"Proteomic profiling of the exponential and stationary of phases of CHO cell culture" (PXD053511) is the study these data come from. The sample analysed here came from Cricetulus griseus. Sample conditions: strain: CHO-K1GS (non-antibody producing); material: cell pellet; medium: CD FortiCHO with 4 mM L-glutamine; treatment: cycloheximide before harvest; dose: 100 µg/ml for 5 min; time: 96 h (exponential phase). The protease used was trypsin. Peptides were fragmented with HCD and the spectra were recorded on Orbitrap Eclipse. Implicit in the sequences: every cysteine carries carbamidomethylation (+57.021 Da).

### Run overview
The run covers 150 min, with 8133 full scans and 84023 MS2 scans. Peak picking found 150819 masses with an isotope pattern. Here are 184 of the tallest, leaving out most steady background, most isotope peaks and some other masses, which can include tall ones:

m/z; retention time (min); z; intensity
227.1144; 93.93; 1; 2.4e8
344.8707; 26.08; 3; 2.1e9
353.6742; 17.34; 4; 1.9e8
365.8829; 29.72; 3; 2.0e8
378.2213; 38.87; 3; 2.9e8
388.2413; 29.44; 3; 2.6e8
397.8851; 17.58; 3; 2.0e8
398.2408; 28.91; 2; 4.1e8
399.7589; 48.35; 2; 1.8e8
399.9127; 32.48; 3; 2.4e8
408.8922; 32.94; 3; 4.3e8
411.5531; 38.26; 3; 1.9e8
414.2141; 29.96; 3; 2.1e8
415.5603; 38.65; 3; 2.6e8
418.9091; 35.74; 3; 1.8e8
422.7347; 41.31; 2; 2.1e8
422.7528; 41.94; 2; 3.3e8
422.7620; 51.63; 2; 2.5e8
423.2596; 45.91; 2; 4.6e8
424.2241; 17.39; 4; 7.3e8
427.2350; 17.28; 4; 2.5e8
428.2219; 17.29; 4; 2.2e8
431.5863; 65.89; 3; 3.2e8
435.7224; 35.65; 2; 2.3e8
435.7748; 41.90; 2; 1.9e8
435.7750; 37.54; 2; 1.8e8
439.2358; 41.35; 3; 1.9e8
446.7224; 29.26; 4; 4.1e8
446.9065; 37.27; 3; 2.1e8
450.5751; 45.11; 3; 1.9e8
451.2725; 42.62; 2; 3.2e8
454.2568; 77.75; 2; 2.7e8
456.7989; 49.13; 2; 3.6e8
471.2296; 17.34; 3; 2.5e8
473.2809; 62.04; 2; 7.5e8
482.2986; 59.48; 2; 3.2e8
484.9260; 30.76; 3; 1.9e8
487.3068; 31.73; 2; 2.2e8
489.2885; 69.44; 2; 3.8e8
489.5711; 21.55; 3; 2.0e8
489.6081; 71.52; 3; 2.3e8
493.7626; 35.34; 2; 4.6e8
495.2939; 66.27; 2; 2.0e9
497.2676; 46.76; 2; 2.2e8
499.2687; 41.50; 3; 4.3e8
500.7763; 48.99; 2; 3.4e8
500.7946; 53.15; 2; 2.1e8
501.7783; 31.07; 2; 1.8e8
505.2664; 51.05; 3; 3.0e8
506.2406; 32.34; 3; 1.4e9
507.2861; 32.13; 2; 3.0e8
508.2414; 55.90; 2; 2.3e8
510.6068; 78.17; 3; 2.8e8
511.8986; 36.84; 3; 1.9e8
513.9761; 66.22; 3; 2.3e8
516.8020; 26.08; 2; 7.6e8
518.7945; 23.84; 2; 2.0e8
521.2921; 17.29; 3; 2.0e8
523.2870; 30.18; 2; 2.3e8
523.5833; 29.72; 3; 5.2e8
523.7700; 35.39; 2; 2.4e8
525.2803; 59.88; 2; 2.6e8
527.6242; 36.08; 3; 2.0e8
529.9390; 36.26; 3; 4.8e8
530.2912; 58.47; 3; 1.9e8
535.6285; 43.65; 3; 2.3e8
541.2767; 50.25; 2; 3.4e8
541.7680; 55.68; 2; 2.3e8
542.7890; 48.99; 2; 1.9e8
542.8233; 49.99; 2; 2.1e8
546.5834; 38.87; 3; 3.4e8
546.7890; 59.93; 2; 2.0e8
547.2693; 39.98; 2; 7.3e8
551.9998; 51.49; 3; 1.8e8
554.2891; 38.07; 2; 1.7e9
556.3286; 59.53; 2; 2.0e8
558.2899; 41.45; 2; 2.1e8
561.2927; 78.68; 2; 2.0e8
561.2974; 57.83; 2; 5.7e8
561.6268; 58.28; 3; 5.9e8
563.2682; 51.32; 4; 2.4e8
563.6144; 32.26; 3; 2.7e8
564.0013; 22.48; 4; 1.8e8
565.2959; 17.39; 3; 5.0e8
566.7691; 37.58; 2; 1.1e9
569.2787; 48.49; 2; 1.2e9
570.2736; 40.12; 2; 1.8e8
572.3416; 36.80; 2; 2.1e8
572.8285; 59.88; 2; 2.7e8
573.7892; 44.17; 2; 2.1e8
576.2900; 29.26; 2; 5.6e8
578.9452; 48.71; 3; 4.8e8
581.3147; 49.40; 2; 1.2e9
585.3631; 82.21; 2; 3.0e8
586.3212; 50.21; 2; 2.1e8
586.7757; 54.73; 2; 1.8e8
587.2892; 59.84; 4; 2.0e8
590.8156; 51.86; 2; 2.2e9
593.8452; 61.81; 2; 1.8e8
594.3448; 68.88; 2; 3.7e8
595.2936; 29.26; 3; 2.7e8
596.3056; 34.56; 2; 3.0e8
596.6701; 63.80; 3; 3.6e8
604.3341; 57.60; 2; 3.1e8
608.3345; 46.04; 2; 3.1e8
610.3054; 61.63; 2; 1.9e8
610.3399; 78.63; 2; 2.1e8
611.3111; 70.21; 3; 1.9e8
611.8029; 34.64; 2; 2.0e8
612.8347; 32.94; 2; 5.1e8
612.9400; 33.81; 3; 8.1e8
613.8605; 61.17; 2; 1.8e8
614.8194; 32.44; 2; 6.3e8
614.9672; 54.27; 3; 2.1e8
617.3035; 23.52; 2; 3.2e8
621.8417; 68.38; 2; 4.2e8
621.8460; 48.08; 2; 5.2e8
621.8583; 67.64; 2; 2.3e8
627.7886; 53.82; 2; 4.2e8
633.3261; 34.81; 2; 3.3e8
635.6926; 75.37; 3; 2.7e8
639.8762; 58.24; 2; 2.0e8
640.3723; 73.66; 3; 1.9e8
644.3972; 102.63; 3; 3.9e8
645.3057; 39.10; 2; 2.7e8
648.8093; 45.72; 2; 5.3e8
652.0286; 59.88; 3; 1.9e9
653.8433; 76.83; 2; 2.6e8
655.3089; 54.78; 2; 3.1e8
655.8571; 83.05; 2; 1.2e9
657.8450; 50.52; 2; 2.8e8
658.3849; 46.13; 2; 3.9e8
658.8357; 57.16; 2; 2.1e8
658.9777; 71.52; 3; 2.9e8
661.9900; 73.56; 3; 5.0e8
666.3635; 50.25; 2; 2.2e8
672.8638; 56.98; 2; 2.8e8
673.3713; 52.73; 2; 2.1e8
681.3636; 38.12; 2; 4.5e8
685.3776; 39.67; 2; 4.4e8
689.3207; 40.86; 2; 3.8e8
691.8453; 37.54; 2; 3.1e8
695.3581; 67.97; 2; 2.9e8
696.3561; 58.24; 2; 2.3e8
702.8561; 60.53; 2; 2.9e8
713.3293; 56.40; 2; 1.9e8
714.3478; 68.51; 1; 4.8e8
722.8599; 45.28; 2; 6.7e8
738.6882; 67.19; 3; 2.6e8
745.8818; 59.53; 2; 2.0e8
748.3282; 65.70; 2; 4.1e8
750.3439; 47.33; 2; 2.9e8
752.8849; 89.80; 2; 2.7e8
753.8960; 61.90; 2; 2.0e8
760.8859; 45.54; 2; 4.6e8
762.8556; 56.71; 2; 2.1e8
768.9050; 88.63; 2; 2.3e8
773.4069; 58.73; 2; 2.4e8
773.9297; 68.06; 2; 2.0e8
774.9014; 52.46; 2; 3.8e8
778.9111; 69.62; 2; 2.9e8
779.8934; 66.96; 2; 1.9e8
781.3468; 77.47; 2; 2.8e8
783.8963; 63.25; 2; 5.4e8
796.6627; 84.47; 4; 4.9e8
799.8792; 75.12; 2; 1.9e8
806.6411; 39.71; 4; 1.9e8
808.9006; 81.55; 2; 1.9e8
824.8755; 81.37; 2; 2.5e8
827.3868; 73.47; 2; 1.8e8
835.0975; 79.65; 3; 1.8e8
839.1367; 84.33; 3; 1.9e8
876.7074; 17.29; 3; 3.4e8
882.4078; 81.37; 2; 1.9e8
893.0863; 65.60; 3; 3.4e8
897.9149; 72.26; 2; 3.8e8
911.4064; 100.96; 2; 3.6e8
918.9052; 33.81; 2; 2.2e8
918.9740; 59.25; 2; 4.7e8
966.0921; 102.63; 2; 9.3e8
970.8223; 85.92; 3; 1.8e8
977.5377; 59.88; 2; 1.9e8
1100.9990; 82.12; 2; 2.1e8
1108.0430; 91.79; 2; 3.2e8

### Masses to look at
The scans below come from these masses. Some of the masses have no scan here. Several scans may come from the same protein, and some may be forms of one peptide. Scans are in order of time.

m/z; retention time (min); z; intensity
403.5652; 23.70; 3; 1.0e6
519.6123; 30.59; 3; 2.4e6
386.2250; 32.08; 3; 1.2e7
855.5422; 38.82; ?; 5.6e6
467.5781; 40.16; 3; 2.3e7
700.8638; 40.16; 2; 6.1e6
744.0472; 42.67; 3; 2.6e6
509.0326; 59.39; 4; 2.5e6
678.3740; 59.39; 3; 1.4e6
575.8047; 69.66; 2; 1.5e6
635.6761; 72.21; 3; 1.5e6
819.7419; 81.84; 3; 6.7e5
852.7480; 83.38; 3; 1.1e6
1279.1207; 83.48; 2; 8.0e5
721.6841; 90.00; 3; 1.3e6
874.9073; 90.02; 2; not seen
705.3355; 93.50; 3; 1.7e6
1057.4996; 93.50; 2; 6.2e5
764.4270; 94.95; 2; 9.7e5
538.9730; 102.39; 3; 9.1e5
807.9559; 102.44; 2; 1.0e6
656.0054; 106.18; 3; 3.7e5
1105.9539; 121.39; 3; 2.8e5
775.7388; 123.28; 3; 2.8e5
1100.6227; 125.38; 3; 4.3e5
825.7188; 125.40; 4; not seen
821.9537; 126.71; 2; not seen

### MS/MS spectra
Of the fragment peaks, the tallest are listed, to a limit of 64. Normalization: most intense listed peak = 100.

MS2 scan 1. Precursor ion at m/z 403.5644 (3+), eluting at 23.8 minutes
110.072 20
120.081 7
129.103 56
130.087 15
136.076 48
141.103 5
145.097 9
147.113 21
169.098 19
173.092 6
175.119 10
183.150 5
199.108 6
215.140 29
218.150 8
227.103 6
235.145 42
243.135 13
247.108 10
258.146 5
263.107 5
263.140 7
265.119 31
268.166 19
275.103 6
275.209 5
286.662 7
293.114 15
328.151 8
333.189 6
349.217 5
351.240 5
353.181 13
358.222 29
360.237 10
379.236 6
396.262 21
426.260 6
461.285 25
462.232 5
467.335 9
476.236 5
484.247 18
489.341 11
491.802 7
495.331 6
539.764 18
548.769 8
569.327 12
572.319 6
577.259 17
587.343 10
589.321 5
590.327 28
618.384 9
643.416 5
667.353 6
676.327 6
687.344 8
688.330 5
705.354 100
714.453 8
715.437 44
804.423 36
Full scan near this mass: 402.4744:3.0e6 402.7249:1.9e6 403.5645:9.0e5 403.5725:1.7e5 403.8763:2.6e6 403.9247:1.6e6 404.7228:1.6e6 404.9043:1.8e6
Best hit: ATANHAAQLLAK - 0.90
Fragment annotation: 110.072: H immonium; 129.103: y1-H2O; 130.087: y1-NH3; 145.097: a2; 147.113: y1; 173.092: b2; 218.150: y2; 349.217: y7-NH3^2; 426.260: y8^2; 569.327: y11^2; 643.416: y6; 714.453: y7
Probably mixed in: KVPAVPETLKK, 3+, precursor 403.92. Ions: 275.209: y2; 396.262: b4; 489.341: y4; 495.331: b5; 618.384: y5; 715.437: y6

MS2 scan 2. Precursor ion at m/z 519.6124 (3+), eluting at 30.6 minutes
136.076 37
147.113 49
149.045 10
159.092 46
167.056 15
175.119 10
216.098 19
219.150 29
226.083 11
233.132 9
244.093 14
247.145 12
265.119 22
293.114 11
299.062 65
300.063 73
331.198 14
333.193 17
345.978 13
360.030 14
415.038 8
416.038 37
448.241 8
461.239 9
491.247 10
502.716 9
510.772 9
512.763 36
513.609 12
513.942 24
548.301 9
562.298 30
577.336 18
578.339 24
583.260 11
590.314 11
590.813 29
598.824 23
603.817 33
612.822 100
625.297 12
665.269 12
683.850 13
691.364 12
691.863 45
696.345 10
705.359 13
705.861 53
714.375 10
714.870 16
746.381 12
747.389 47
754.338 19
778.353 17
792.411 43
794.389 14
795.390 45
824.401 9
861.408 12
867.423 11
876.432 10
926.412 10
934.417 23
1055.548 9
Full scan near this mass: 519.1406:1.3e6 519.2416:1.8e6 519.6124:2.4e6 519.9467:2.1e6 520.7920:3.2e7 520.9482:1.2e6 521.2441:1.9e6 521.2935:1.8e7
Best hit: RELRPNEEVTWK - 0.90
Fragment annotation: 147.113: y1; 159.092: W immonium; 333.193: y2; 448.241: b7^2; 512.763: b8^2; 513.609: precursor-H2O^3; 513.942: precursor-NH3^3; 562.298: b9^2; 603.817: b10-H2O^2; 612.822: b10^2; 691.863: y11-H2O^2; 705.861: b11^2
Probably mixed in: VFTTVGSAEK, 2+, precursor 519.78. Ions: 247.145: b2; 491.247: y5; 590.314: y6; 691.364: y7; 792.411: y8

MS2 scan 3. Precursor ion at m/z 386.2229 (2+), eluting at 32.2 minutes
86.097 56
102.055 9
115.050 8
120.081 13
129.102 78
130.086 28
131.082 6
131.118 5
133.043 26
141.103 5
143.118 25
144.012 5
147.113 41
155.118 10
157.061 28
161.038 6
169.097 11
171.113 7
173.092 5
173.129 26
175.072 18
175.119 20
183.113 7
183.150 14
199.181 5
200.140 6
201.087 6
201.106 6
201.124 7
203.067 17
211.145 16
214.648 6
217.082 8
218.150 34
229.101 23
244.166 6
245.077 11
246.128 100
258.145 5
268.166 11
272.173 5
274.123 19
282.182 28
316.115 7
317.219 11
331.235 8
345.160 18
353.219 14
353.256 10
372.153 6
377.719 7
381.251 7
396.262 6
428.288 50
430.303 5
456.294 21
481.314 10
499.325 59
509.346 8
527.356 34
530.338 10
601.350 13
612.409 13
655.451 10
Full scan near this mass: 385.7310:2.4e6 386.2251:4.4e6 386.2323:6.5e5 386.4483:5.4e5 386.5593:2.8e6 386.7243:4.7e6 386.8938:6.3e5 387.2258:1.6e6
Best hit: SLDALPR - 0.70
Fragment annotation: 86.097: L/I immonium; 173.129: a2; 175.119: y1; 183.113: b2-H2O; 201.124: b2; 272.173: y2; 456.294: y4
Probably mixed in: CLAALPK, 2+, precursor 386.72. Ions: 147.113: y1; 244.166: y2; 274.123: b2; 345.160: b3; 428.288: y4; 499.325: y5; 612.409: y6

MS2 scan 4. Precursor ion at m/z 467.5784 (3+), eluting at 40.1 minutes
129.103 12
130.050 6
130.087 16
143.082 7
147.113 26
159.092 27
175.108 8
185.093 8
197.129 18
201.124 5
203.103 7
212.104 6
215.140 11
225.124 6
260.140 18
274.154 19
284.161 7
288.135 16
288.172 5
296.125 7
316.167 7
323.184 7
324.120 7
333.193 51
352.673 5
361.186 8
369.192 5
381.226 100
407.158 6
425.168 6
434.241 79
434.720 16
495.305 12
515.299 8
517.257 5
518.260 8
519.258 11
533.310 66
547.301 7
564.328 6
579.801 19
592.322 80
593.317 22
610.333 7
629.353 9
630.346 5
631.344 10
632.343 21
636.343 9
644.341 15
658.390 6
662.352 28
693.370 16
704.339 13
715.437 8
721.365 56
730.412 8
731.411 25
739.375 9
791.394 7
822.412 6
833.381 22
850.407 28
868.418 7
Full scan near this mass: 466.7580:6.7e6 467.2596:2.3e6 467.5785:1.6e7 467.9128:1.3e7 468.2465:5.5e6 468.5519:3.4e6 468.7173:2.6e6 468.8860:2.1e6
Best hit: ELRPNEEVTWK - 0.99
Fragment annotation: 129.103: y1-H2O; 130.087: y1-NH3; 147.113: y1; 159.092: W immonium; 201.124: internal VT; 212.104: internal PN; 215.140: a2; 225.124: b2-H2O; 260.140: internal TW-CO; 288.135: internal TW; 316.167: y2-NH3; 333.193: y2; 361.186: b6-H2O^2; 381.226: b3-H2O; 434.241: y3; 515.299: y4-H2O; 533.310: y4; 579.801: y9^2; 592.322: b5-H2O; 610.333: b5; 636.343: y10^2; 644.341: y5-H2O; 662.352: y5; 721.365: b6-H2O; 739.375: b6; 791.394: y6; 850.407: b7-H2O; 868.418: b7

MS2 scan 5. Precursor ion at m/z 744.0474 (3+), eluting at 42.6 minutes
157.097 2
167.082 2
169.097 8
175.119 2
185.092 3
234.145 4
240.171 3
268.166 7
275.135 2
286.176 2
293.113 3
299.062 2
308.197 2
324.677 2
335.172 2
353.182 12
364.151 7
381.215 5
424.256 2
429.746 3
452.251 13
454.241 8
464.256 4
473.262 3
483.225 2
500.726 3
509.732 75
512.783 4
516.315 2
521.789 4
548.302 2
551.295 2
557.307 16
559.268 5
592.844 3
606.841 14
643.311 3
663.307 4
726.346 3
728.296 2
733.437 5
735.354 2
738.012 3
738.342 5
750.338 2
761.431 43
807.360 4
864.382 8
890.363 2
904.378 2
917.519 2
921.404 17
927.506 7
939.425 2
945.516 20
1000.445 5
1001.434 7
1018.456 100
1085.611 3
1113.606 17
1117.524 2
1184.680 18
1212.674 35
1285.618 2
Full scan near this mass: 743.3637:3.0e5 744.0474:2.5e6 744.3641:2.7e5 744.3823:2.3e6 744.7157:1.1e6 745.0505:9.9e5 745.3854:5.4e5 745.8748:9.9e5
Best hit: RPAEPPLPSPAVPGGGSGSNNGSK - 0.99
Fragment annotation: 157.097: internal PS-CO; 167.082: internal PS-H2O; 169.097: internal PA; 185.092: internal PS; 234.145: y2; 268.166: internal PAV; 308.197: internal PPL; 324.677: b6^2; 353.182: internal PSPA; 429.746: b8^2; 452.251: internal PSPAV; 454.241: b4; 464.256: b9-H2O^2; 473.262: b9^2; 500.726: y12-H2O^2; 509.732: y12^2; 512.783: b10-H2O^2; 521.789: b10^2; 548.302: b11-H2O^2; 551.295: b5; 557.307: b11^2; 559.268: y13^2; 606.841: b12^2; 643.311: y15^2; 663.307: y7; 726.346: y17-H2O^2; 733.437: a7; 735.354: y17^2; 750.338: y8; 761.431: b7; 807.360: y9; 864.382: y10; 904.378: y11-NH3; 917.519: a9; 921.404: y11; 927.506: b9-H2O; 945.516: b9; 1000.445: y12-H2O; 1001.434: y12-NH3; 1018.456: y12; 1085.611: a11; 1113.606: b11; 1117.524: y13; 1184.680: a12; 1212.674: b12; 1285.618: y15

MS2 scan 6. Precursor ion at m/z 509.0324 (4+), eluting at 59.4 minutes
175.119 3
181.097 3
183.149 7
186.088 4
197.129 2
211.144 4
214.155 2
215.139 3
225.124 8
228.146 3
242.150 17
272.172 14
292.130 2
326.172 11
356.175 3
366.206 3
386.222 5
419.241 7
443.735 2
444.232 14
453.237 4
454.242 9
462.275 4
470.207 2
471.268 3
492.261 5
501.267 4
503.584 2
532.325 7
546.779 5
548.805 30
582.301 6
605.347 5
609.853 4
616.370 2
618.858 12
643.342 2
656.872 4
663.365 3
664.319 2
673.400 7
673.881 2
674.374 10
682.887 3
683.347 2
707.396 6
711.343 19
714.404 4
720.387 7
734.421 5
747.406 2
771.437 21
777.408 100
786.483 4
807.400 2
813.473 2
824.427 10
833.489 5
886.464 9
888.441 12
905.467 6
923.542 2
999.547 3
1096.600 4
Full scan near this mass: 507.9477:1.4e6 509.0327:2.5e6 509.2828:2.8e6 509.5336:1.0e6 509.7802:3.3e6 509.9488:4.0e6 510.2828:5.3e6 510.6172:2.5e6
Best hit: RAPEQELLPLDPEEIRK - 0.99
Fragment annotation: 228.146: b2; 326.172: internal PLD; 356.175: b6^2; 366.206: y9^3; 386.222: y6^2; 443.735: y7^2; 454.242: b4; 548.805: y9^2; 582.301: b5; 605.347: y10^2; 683.347: a6; 711.343: b6; 771.437: y6; 807.400: b7-NH3; 824.427: b7; 886.464: y7; 999.547: y8; 1096.600: y9

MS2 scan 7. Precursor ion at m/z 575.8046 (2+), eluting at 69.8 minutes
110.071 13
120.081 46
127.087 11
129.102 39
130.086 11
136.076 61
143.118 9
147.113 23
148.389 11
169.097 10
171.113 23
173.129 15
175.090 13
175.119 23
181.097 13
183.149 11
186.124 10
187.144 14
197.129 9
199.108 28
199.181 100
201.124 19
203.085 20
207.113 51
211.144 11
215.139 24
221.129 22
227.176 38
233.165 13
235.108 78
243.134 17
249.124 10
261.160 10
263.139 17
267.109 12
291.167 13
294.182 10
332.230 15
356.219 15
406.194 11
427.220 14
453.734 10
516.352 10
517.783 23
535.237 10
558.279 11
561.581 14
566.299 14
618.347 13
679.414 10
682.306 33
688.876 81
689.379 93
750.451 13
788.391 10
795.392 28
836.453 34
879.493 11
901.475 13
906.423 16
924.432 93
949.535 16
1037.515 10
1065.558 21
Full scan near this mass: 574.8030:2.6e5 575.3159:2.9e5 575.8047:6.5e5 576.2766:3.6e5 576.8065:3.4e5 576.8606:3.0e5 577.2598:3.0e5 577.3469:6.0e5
Best hit: LIELFEDGSK - 0.99
Fragment annotation: 120.081: F immonium; 129.102: y1-H2O; 130.086: y1-NH3; 147.113: y1; 199.181: a2; 227.176: b2; 291.167: y3; 356.219: b3; 406.194: y4; 535.237: y5; 682.306: y6; 795.392: y7; 906.423: y8-H2O; 924.432: y8; 1037.515: y9

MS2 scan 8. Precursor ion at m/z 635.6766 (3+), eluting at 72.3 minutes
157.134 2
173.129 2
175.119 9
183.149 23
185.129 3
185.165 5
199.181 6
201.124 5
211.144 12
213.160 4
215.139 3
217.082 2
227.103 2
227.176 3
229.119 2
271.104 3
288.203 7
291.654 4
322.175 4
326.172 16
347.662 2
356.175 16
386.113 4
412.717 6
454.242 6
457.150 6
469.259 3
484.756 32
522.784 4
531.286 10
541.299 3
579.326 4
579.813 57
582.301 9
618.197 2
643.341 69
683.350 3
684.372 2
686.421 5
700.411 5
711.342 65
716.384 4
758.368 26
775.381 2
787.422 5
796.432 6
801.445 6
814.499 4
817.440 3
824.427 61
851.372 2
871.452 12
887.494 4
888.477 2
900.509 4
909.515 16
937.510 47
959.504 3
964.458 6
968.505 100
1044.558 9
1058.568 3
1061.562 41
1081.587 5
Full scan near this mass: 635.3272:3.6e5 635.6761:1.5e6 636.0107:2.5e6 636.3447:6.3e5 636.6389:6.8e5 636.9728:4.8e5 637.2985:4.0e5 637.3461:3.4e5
Relative to scan 6, this peptide measures about 128.09 Da lighter. Shared peaks include that scan's b4, b5, b6, b6^2 and b7. Shifted by that mass, divided by the ion's charge: scan 6's y6 to 643.341 (y5 here), y6^2 to 322.175 (y5^2 here), y7 to 758.368 (y6 here), y8 to 871.452 (y7 here), y9 to 968.505 (y8 here).
Best hit: RAPEQELLPLDPEEIR - 0.99
Fragment annotation: 175.119: y1; 183.149: internal LP-CO; 199.181: internal LL-CO; 201.124: internal LD-CO; 211.144: internal LP; 227.103: internal PE; 227.176: internal LL; 229.119: internal LD; 288.203: y2; 291.654: b5^2; 322.175: y5^2; 326.172: internal PLD; 347.662: b6-NH3^2; 356.175: b6^2; 412.717: b7^2; 454.242: b4; 469.259: b8^2; 484.756: y8^2; 541.299: y9^2; 582.301: b5; 643.341: y5; 683.350: a6; 711.342: b6; 758.368: y6; 796.432: a7; 824.427: b7; 871.452: y7; 909.515: a8; 937.510: b8; 968.505: y8; 1081.587: y9

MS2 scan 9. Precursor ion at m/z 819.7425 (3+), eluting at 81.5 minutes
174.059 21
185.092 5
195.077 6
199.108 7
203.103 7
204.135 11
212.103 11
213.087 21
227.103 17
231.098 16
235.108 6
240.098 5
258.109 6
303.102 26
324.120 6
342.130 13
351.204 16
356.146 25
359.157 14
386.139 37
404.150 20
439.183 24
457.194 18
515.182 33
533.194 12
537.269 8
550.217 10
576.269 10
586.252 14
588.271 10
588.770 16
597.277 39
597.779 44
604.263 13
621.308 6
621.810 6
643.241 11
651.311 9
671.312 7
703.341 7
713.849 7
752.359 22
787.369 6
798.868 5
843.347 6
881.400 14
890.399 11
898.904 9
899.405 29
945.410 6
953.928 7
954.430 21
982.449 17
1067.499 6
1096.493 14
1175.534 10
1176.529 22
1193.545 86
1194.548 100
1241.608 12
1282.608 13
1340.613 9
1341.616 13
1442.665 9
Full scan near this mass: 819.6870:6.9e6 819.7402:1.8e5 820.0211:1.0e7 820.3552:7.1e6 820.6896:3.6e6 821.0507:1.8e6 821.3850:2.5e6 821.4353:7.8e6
Best hit: unidentified

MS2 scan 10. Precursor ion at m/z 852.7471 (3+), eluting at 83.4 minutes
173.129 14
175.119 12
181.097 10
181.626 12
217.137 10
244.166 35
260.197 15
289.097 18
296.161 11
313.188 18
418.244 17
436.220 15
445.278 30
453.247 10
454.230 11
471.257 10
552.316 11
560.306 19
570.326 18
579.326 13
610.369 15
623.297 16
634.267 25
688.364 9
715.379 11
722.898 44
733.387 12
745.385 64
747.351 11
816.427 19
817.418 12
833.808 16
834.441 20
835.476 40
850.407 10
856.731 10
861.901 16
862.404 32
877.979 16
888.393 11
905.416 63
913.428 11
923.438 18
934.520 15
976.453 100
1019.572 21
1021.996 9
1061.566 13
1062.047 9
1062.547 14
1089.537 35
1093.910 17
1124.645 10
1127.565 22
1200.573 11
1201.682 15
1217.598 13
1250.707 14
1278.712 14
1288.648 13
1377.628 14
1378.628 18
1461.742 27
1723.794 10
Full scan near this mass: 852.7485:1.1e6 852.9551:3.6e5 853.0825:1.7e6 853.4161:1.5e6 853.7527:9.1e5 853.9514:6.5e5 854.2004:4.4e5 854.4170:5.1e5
Best hit: QALSAVYTPTFCQLACGQDGQLK - 0.99
Fragment annotation: 260.197: y2; 289.097: internal CQ; 296.161: b3-NH3; 313.188: b3; 445.278: y4; 453.247: b5-H2O; 454.230: b5-NH3; 471.257: b5; 552.316: b6-H2O; 560.306: y5; 570.326: b6; 634.267: internal PTFCQ; 688.364: y6; 715.379: b7-H2O; 733.387: b7; 745.385: y7; 747.351: internal PTFCQL; 816.427: b8-H2O; 817.418: b8-NH3; 834.441: b8; 861.901: y15^2; 862.404: y15^2 iso1; 888.393: y8-NH3; 905.416: y8; 976.453: y9; 1089.537: y10; 1200.573: y11-NH3; 1217.598: y11; 1377.628: y12; 1378.628: y12 iso1

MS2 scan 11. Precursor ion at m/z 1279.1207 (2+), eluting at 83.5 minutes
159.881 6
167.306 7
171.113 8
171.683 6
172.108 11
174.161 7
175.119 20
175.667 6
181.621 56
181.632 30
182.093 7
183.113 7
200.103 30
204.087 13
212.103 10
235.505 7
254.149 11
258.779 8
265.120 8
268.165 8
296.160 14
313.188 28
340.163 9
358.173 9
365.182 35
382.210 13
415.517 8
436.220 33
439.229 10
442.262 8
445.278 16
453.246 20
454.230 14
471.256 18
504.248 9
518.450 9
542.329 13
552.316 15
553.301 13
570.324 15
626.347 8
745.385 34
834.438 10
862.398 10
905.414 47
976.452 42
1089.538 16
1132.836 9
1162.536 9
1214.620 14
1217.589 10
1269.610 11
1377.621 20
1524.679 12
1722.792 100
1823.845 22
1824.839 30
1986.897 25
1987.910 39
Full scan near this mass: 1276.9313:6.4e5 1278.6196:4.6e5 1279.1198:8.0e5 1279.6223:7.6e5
Best hit: QALSAVYTPTFCQLACGQDGQLK via the M+1 peak - 0.99
Fragment annotation: 171.113: internal AV; 172.108: a2; 182.093: b2-H2O; 200.103: b2; 265.120: internal YT; 296.160: b3-NH3; 313.188: b3; 382.210: b4-H2O; 445.278: y4; 453.246: b5-H2O; 454.230: b5-NH3; 471.256: b5; 542.329: a6; 552.316: b6-H2O; 553.301: b6-NH3; 570.324: b6; 745.385: y7; 834.438: b8; 905.414: y8; 976.452: y9; 1089.538: y10; 1217.589: y11; 1269.610: precursor-H2O^2; 1377.621: y12; 1524.679: y13; 1722.792: y15; 1823.845: y16; 1824.839: y16 iso1; 1986.897: y17; 1987.910: y17 iso1

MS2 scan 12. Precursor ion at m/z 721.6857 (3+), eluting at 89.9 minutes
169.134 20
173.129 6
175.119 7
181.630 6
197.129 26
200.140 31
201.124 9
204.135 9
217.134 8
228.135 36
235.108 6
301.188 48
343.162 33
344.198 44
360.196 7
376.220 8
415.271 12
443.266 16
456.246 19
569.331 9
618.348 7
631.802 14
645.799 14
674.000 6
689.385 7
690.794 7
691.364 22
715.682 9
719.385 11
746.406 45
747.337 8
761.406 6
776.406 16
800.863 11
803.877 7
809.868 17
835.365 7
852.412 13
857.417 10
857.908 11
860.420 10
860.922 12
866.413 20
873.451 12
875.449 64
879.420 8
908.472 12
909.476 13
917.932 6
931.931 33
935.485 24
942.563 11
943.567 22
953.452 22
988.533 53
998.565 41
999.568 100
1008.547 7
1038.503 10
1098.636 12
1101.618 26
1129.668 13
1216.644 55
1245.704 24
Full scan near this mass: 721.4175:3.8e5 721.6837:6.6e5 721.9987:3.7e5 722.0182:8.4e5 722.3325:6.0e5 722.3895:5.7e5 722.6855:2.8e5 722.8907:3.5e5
Best hit: no reliable match
Part of the spectrum fits: NLDLLEGAIESAAK, 2+, precursor 722.39. Ions: 228.135: b2; 343.162: b3; 376.220: y4; 456.246: b4; 569.331: b5; 618.348: y6; 689.385: y7; 746.406: y8; 875.449: y9; 988.533: y10; 1101.618: y11; 1216.644: y12

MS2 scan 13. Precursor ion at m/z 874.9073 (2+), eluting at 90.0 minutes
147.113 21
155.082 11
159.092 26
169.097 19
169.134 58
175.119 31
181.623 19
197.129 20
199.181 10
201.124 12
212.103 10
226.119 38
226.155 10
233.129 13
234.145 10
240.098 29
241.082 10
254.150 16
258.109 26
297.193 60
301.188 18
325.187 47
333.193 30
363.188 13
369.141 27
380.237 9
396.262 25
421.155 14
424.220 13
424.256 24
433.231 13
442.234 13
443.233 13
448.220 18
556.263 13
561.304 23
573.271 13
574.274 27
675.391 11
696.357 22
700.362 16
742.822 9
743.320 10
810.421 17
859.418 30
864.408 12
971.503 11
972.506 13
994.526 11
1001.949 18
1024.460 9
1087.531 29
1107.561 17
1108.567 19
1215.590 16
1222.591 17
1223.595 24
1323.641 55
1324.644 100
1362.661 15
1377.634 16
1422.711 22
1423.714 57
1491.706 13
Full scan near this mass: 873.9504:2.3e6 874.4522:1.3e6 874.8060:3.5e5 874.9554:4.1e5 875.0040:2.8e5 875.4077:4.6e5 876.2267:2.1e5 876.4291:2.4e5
Best hit: EQEFQDIYSFVESK - 0.99
Fragment annotation: 147.113: y1; 234.145: y2; 240.098: b2-H2O; 241.082: b2-NH3; 258.109: b2; 363.188: y3; 369.141: b3-H2O; 696.357: y6; 859.418: y7; 972.506: y8; 1087.531: y9; 1215.590: y10; 1362.661: y11; 1491.706: y12
Probably mixed in: AGPVVTDNGNFILDWK, 2+, precursor 873.45. Ions: 226.119: b3; 325.187: b4; 333.193: y2; 424.256: b5; 448.220: y3; 561.304: y4

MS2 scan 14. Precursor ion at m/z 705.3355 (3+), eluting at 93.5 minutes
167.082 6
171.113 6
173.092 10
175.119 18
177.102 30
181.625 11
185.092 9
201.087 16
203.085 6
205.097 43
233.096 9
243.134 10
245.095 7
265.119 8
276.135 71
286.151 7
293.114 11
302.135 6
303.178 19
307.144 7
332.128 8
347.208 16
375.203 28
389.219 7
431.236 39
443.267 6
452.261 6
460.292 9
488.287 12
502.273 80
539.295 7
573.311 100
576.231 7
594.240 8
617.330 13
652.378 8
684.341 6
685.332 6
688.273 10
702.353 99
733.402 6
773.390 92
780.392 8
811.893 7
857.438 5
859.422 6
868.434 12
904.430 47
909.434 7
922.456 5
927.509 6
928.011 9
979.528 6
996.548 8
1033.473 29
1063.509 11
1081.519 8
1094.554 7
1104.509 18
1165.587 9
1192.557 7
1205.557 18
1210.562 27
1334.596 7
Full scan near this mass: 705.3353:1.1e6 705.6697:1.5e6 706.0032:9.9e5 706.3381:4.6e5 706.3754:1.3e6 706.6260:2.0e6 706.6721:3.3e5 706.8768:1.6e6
Best hit: GFAVLEYETAEMAEAAQQR - 0.99
Fragment annotation: 171.113: internal AV; 173.092: internal TA; 175.119: y1; 177.102: a2; 201.087: internal AE; 203.085: internal MA; 205.097: b2; 243.134: internal LE; 265.119: internal EY-CO; 276.135: b3; 286.151: y2-NH3; 293.114: internal EY; 302.135: internal ETA; 303.178: y2; 332.128: internal AEM; 347.208: a4; 375.203: b4; 431.236: y3; 460.292: a5; 488.287: b5; 502.273: y4; 573.311: y5; 617.330: b6; 684.341: y6-H2O; 685.332: y6-NH3; 702.353: y6; 773.390: y7; 780.392: b7; 904.430: y8; 909.434: b8; 1033.473: y9; 1063.509: b10-H2O; 1081.519: b10; 1104.509: y10; 1192.557: b11-H2O; 1205.557: y11; 1210.562: b11; 1334.596: y12

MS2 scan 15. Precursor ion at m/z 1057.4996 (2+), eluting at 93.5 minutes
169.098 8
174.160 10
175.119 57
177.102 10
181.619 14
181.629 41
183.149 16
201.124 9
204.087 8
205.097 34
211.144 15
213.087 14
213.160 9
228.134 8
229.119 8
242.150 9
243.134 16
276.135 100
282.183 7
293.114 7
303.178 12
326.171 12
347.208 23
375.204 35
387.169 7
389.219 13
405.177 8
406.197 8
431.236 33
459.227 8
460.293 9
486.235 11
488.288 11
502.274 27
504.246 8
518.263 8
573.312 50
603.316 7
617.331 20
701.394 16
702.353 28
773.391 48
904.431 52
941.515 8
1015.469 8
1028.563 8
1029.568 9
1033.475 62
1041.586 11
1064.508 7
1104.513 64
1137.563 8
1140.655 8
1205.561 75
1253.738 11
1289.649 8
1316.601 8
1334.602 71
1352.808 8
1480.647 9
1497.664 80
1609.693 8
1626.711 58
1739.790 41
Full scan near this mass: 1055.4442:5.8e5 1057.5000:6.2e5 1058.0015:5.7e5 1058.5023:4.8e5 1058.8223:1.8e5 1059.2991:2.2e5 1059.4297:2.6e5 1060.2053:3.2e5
The same neutral mass as scan 14, in a different charge state and at about the same time. Shared peaks include scan 14's y5, y6, y7, y8, y9, y10, y11 and y12.
Best hit: GFAVLEYETAEMAEAAQQR - 0.99
Fragment annotation: 175.119: y1; 177.102: a2; 205.097: b2; 213.160: internal VL; 243.134: internal LE; 276.135: b3; 293.114: internal EY; 303.178: y2; 347.208: a4; 375.204: b4; 406.197: internal LEY; 431.236: y3; 460.293: a5; 488.288: b5; 502.274: y4; 573.312: y5; 617.331: b6; 702.353: y6; 773.391: y7; 904.431: y8; 1015.469: y9-H2O; 1033.475: y9; 1104.513: y10; 1205.561: y11; 1316.601: y12-H2O; 1334.602: y12; 1480.647: y13-NH3; 1497.664: y13; 1609.693: y14-NH3; 1626.711: y14; 1739.790: y15

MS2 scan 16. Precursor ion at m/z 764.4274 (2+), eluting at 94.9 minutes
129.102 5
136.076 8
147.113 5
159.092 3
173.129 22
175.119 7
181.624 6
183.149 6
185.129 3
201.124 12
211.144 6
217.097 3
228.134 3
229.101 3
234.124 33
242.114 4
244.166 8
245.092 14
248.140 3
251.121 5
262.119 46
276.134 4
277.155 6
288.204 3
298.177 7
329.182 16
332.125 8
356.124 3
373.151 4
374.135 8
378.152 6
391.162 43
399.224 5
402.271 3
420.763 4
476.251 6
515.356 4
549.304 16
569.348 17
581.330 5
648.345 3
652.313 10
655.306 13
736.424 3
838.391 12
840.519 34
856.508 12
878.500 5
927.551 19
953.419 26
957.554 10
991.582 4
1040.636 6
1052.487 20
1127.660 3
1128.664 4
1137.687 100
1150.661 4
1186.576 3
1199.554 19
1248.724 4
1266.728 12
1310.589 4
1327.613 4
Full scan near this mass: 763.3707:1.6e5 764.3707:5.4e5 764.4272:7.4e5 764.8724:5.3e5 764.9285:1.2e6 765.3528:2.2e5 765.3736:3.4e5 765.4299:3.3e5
Best hit: NFEPLSPEVLAALK - 0.99
Fragment annotation: 129.102: y1-H2O; 147.113: y1; 173.129: internal LS-CO; 183.149: internal PL-CO; 185.129: internal LA; 201.124: internal LS; 211.144: internal PL; 234.124: a2; 245.092: b2-NH3; 262.119: b2; 298.177: internal PLS; 373.151: b3-H2O; 374.135: b3-NH3; 391.162: b3; 402.271: y4; 420.763: y8^2; 515.356: y5; 569.348: y11^2; 581.330: internal PEVLAA; 840.519: y8; 927.551: y9; 1040.636: y10; 1137.687: y11; 1248.724: y12-H2O; 1266.728: y12

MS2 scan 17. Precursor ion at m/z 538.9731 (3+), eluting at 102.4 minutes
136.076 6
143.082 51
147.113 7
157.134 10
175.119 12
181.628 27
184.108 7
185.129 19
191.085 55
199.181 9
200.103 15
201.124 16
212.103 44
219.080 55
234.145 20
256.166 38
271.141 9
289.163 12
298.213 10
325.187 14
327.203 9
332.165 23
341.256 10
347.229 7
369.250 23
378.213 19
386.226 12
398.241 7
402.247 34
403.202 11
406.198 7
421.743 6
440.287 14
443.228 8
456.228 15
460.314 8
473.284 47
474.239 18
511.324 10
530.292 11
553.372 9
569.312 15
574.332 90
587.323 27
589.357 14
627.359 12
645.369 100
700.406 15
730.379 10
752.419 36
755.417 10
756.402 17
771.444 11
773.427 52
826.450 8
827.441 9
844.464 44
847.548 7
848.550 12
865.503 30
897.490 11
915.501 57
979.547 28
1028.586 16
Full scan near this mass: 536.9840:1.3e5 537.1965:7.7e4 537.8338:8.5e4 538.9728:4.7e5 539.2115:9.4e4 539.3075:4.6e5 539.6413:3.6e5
Best hit: SMLAALIAAQATALNR - 0.99
Fragment annotation: 143.082: internal AA; 157.134: internal LA-CO; 175.119: y1; 185.129: internal LA; 191.085: a2; 200.103: internal AQ; 219.080: b2; 256.166: internal LAA; 271.141: internal AAQ; 289.163: y2; 298.213: internal ALI; 332.165: b3; 369.250: internal LAAL; 378.213: y7-H2O^2; 402.247: y3; 403.202: b4; 456.228: b5-H2O; 473.284: y4; 474.239: b5; 569.312: b6-H2O; 574.332: y5; 587.323: b6; 627.359: y6-H2O; 645.369: y6; 700.406: b7; 755.417: y7-H2O; 756.402: y7-NH3; 771.444: b8; 773.427: y7; 826.450: y8-H2O; 827.441: y8-NH3; 844.464: y8; 897.490: y9-H2O; 915.501: y9; 1028.586: y10

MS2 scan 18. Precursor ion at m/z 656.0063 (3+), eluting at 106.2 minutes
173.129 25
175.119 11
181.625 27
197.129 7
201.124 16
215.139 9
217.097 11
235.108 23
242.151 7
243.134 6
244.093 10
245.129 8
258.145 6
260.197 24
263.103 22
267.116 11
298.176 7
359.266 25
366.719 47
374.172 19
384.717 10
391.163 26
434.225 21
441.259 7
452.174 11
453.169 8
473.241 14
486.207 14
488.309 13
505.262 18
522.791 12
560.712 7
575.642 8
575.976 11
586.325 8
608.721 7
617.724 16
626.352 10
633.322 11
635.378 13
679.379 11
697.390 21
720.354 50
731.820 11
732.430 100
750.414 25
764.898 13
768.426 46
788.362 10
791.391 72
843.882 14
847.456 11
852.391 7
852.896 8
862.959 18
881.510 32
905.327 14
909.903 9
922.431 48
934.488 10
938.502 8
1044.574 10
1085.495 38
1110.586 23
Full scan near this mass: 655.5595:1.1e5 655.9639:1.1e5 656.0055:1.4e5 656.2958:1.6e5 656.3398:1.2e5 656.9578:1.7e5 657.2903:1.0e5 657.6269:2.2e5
Best hit: SPISVAAAAIYMASQASAEK - 0.98
Fragment annotation: 242.151: internal VAA; 258.145: y2-H2O; 298.176: b3; 434.225: y4; 505.262: y5; 626.352: b7; 633.322: y6; 679.379: b8-H2O; 697.390: b8; 720.354: y7; 750.414: b9-H2O; 768.426: b9; 791.391: y8; 881.510: b10; 922.431: y9; 1044.574: b11; 1085.495: y10

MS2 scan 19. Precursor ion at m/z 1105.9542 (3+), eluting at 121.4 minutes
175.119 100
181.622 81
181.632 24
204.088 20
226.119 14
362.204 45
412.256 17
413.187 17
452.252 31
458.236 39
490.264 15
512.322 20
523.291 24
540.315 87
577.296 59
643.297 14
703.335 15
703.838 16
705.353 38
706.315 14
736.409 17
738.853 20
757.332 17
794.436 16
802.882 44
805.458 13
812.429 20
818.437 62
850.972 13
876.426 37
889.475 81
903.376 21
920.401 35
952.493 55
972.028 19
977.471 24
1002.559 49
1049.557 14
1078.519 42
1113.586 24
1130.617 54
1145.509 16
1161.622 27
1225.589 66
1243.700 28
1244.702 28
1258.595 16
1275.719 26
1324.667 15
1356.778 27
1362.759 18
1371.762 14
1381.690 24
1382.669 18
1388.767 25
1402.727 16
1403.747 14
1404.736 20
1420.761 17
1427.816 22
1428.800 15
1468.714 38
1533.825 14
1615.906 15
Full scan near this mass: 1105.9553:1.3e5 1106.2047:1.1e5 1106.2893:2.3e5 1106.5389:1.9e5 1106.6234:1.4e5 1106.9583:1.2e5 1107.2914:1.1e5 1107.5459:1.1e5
Best hit: QGLLGAPPAM(+15.99)PLLSGPALSTALLQLALQSQSQK - 0.99
Fragment annotation: 226.119: internal GAP; 362.204: y3; 412.256: b4; 413.187: internal PPAM(+15.99); 452.252: b5-NH3; 490.264: y4; 512.322: a6; 523.291: b6-NH3; 540.315: b6; 577.296: y5; 705.353: y6; 805.458: b9; 818.437: y7; 889.475: y8; 952.493: b10; 1002.559: y9; 1113.586: y10-NH3; 1130.617: y10; 1243.700: y11; 1244.702: y11 iso1; 1275.719: b13; 1356.778: y12; 1362.759: b14; 1388.767: y27^2; 1427.816: y13; 1615.906: y15

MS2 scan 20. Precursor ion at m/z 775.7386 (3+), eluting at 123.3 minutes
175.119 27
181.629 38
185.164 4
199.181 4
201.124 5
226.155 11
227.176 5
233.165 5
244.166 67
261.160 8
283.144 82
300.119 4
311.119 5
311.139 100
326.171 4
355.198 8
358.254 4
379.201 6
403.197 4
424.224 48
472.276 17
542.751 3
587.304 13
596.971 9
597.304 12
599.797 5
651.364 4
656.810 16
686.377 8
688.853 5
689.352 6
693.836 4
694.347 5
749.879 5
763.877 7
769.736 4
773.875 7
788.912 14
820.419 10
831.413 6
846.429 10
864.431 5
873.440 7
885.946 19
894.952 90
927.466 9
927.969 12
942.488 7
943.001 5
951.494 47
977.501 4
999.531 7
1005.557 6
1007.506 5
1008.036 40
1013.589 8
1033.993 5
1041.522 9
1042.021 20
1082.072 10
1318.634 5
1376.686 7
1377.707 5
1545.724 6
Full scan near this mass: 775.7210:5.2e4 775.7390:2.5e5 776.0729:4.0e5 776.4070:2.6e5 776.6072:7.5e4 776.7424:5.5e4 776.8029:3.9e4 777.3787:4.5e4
Best hit: no reliable match

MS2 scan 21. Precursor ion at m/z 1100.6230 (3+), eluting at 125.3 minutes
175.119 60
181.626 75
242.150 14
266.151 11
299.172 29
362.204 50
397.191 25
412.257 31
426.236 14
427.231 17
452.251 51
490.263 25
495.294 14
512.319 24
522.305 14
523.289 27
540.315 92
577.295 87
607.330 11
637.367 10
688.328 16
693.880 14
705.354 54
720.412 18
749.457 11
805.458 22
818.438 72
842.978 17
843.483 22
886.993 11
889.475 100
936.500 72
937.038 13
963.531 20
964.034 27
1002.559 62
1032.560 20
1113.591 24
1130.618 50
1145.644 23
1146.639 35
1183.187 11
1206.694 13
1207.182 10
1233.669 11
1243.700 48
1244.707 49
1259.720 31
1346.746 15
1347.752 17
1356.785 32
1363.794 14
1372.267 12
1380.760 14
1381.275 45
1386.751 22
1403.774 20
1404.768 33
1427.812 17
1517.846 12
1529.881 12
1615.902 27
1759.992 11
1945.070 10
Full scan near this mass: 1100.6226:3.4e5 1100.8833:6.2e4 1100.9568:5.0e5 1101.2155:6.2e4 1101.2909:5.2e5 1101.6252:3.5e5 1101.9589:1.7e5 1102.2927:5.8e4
Against scan 19, the neutral mass is about 15.99 Da lighter. The peaks in common include scan 19's y7, y8, y9, y10, y11, y12, y13 and y15. Shifted by that mass, divided by the ion's charge: scan 19's b10 to 936.500, b13 to 1259.720, b14 to 1346.746, y27^2 to 1380.760.
Best hit: QGLLGAPPAMPLLSGPALSTALLQLALQSQSQK - 0.99
Fragment annotation: 242.150: internal LQ; 266.151: internal APP; 299.172: b3; 362.204: y3; 397.191: internal PPAM; 412.257: b4; 452.251: b5-NH3; 490.263: y4; 512.319: a6; 522.305: b6-H2O; 523.289: b6-NH3; 540.315: b6; 577.295: y5; 607.330: internal PPAMPL; 637.367: b7; 688.328: y6-NH3; 705.354: y6; 805.458: b9; 818.438: y7; 889.475: y8; 936.500: b10; 1002.559: y9; 1113.591: y10-NH3; 1130.618: y10; 1146.639: b12; 1243.700: y11; 1244.707: y11 iso1; 1259.720: b13; 1346.746: b14; 1347.752: b14 iso1; 1356.785: y12; 1372.267: y27-NH3^2; 1380.760: y27^2; 1386.751: b15-NH3; 1403.774: b15; 1404.768: b15 iso1; 1427.812: y13; 1615.902: y15

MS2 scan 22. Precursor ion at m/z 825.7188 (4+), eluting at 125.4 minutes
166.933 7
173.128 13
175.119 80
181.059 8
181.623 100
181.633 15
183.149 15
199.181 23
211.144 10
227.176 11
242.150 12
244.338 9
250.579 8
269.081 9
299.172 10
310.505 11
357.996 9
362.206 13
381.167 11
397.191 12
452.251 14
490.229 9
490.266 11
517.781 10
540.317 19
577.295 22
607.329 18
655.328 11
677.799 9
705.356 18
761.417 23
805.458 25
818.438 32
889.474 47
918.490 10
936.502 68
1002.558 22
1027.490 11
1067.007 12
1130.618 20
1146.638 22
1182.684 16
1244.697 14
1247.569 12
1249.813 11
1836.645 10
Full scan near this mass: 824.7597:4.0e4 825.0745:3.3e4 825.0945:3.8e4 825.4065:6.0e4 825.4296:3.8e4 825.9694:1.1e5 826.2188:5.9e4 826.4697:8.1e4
Same neutral mass as scan 21, in a different charge state and at about the same time. Shared peaks include that scan's y3, y4, y5, y6, y7, y8, y9 and y10.
Best hit: QGLLGAPPAMPLLSGPALSTALLQLALQSQSQK - 0.90
Fragment annotation: 183.149: internal PL-CO; 199.181: internal LL-CO; 211.144: internal PL; 227.176: internal LL; 242.150: internal LQ; 299.172: b3; 362.206: y3; 397.191: internal PPAM; 452.251: b5-NH3; 490.266: y4; 540.317: b6; 577.295: y5; 607.329: internal PPAMPL; 705.356: y6; 805.458: b9; 818.438: y7; 889.474: y8; 918.490: b10-H2O; 936.502: b10; 1002.558: y9; 1130.618: y10; 1146.638: b12; 1182.684: y23^2

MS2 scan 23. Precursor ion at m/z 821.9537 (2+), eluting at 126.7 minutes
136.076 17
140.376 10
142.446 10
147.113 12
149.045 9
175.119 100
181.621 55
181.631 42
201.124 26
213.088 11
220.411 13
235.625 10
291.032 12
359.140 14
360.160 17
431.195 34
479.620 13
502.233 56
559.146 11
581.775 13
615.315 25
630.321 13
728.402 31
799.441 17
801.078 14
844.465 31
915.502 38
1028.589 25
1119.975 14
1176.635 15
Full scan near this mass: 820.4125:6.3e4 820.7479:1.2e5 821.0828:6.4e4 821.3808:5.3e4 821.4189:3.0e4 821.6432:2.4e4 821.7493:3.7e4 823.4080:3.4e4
Best hit: (+27.99)-SMLAALIAAQATALNR - 0.30; S(+27.99)MLAALIAAQATALNR - 0.10
Fragment annotation (first sequence): 175.119: y1; 360.160: b3; 431.195: b4; 502.233: b5; 615.315: b6; 728.402: b7; 799.441: b8; 844.465: y8; 915.502: y9; 1028.589: y10

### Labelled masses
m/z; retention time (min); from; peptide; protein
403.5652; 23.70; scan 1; ATANHAAQLLAK; ORC1
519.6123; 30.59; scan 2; RELRPNEEVTWK; NADH dehydrogenase [ubiquinone] 1 beta subcomplex subunit 1 (A0A9J7G2U0)
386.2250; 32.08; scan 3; SLDALPR (uncertain); Transcription initiation factor IIB (A0A061IKM0), if the peptide is right
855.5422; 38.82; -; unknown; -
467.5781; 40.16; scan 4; ELRPNEEVTWK; NADH dehydrogenase [ubiquinone] 1 beta subcomplex subunit 1 (A0A9J7G2U0)
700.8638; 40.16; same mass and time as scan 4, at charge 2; ELRPNEEVTWK; NADH dehydrogenase [ubiquinone] 1 beta subcomplex subunit 1 (A0A9J7G2U0)
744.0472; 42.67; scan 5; RPAEPPLPSPAVPGGGSGSNNGSK; Ribonucleoprotein PTB-binding 1 (A0A061I4R2)
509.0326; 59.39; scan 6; RAPEQELLPLDPEEIRK; Ribonucleoprotein PTB-binding 1 (A0A061I4R2)
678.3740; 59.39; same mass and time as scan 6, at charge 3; RAPEQELLPLDPEEIRK; Ribonucleoprotein PTB-binding 1 (A0A061I4R2)
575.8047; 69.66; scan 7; LIELFEDGSK; ORC1
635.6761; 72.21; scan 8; RAPEQELLPLDPEEIR; Ribonucleoprotein PTB-binding 1 (A0A061I4R2)
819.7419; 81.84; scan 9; unknown; -
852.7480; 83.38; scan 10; QALSAVYTPTFCQLACGQDGQLK; Ribonucleoprotein PTB-binding 1 (A0A061I4R2)
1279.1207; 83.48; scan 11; QALSAVYTPTFCQLACGQDGQLK via the M+1 peak; Ribonucleoprotein PTB-binding 1 (A0A061I4R2)
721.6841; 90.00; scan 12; unknown; -
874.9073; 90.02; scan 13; EQEFQDIYSFVESK; ORC1
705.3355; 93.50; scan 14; GFAVLEYETAEMAEAAQQR; Ribonucleoprotein PTB-binding 1 (A0A061I4R2)
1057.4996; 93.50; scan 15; GFAVLEYETAEMAEAAQQR; Ribonucleoprotein PTB-binding 1 (A0A061I4R2)
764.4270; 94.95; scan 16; NFEPLSPEVLAALK; ORC1
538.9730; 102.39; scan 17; SMLAALIAAQATALNR; Ribonucleoprotein PTB-binding 1 (A0A061I4R2)
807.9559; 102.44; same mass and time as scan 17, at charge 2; SMLAALIAAQATALNR; Ribonucleoprotein PTB-binding 1 (A0A061I4R2)
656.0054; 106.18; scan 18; SPISVAAAAIYMASQASAEK; Transcription initiation factor IIB (A0A061IKM0)
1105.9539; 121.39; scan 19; QGLLGAPPAM(+15.99)PLLSGPALSTALLQLALQSQSQK; Ribonucleoprotein PTB-binding 1 (A0A061I4R2)
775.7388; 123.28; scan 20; unknown; -
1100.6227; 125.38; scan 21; QGLLGAPPAMPLLSGPALSTALLQLALQSQSQK; Ribonucleoprotein PTB-binding 1 (A0A061I4R2)
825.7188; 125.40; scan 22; QGLLGAPPAMPLLSGPALSTALLQLALQSQSQK; Ribonucleoprotein PTB-binding 1 (A0A061I4R2)
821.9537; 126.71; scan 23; (+27.99)-SMLAALIAAQATALNR (only a guess); Ribonucleoprotein PTB-binding 1 (A0A061I4R2), if the peptide is right

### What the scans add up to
- Scans 1, 7, 13 and 16: 4 peptides of Origin recognition complex subunit 1 (ORC1, Q9JI69). These scans cover residues 68-77, 164-177, 497-510 and 581-592 of its 850 residues.
- Scans 2 and 4: 2 peptides of NADH dehydrogenase [ubiquinone] 1 beta subcomplex subunit 1 (LOC100754039, A0A9J7G2U0). These scans cover residues 51-62 of its 62 residues.
- Scans 5, 6, 8, 10, 11, 14, 15, 17, 19, 21 and 22: 7 peptides of Ribonucleoprotein PTB-binding 1 (H671_4g13235, A0A061I4R2). These scans cover residues 30-46, 240-281, 305-320, 359-391 and 447-470 of its 693 residues. Scan 23 may belong here too.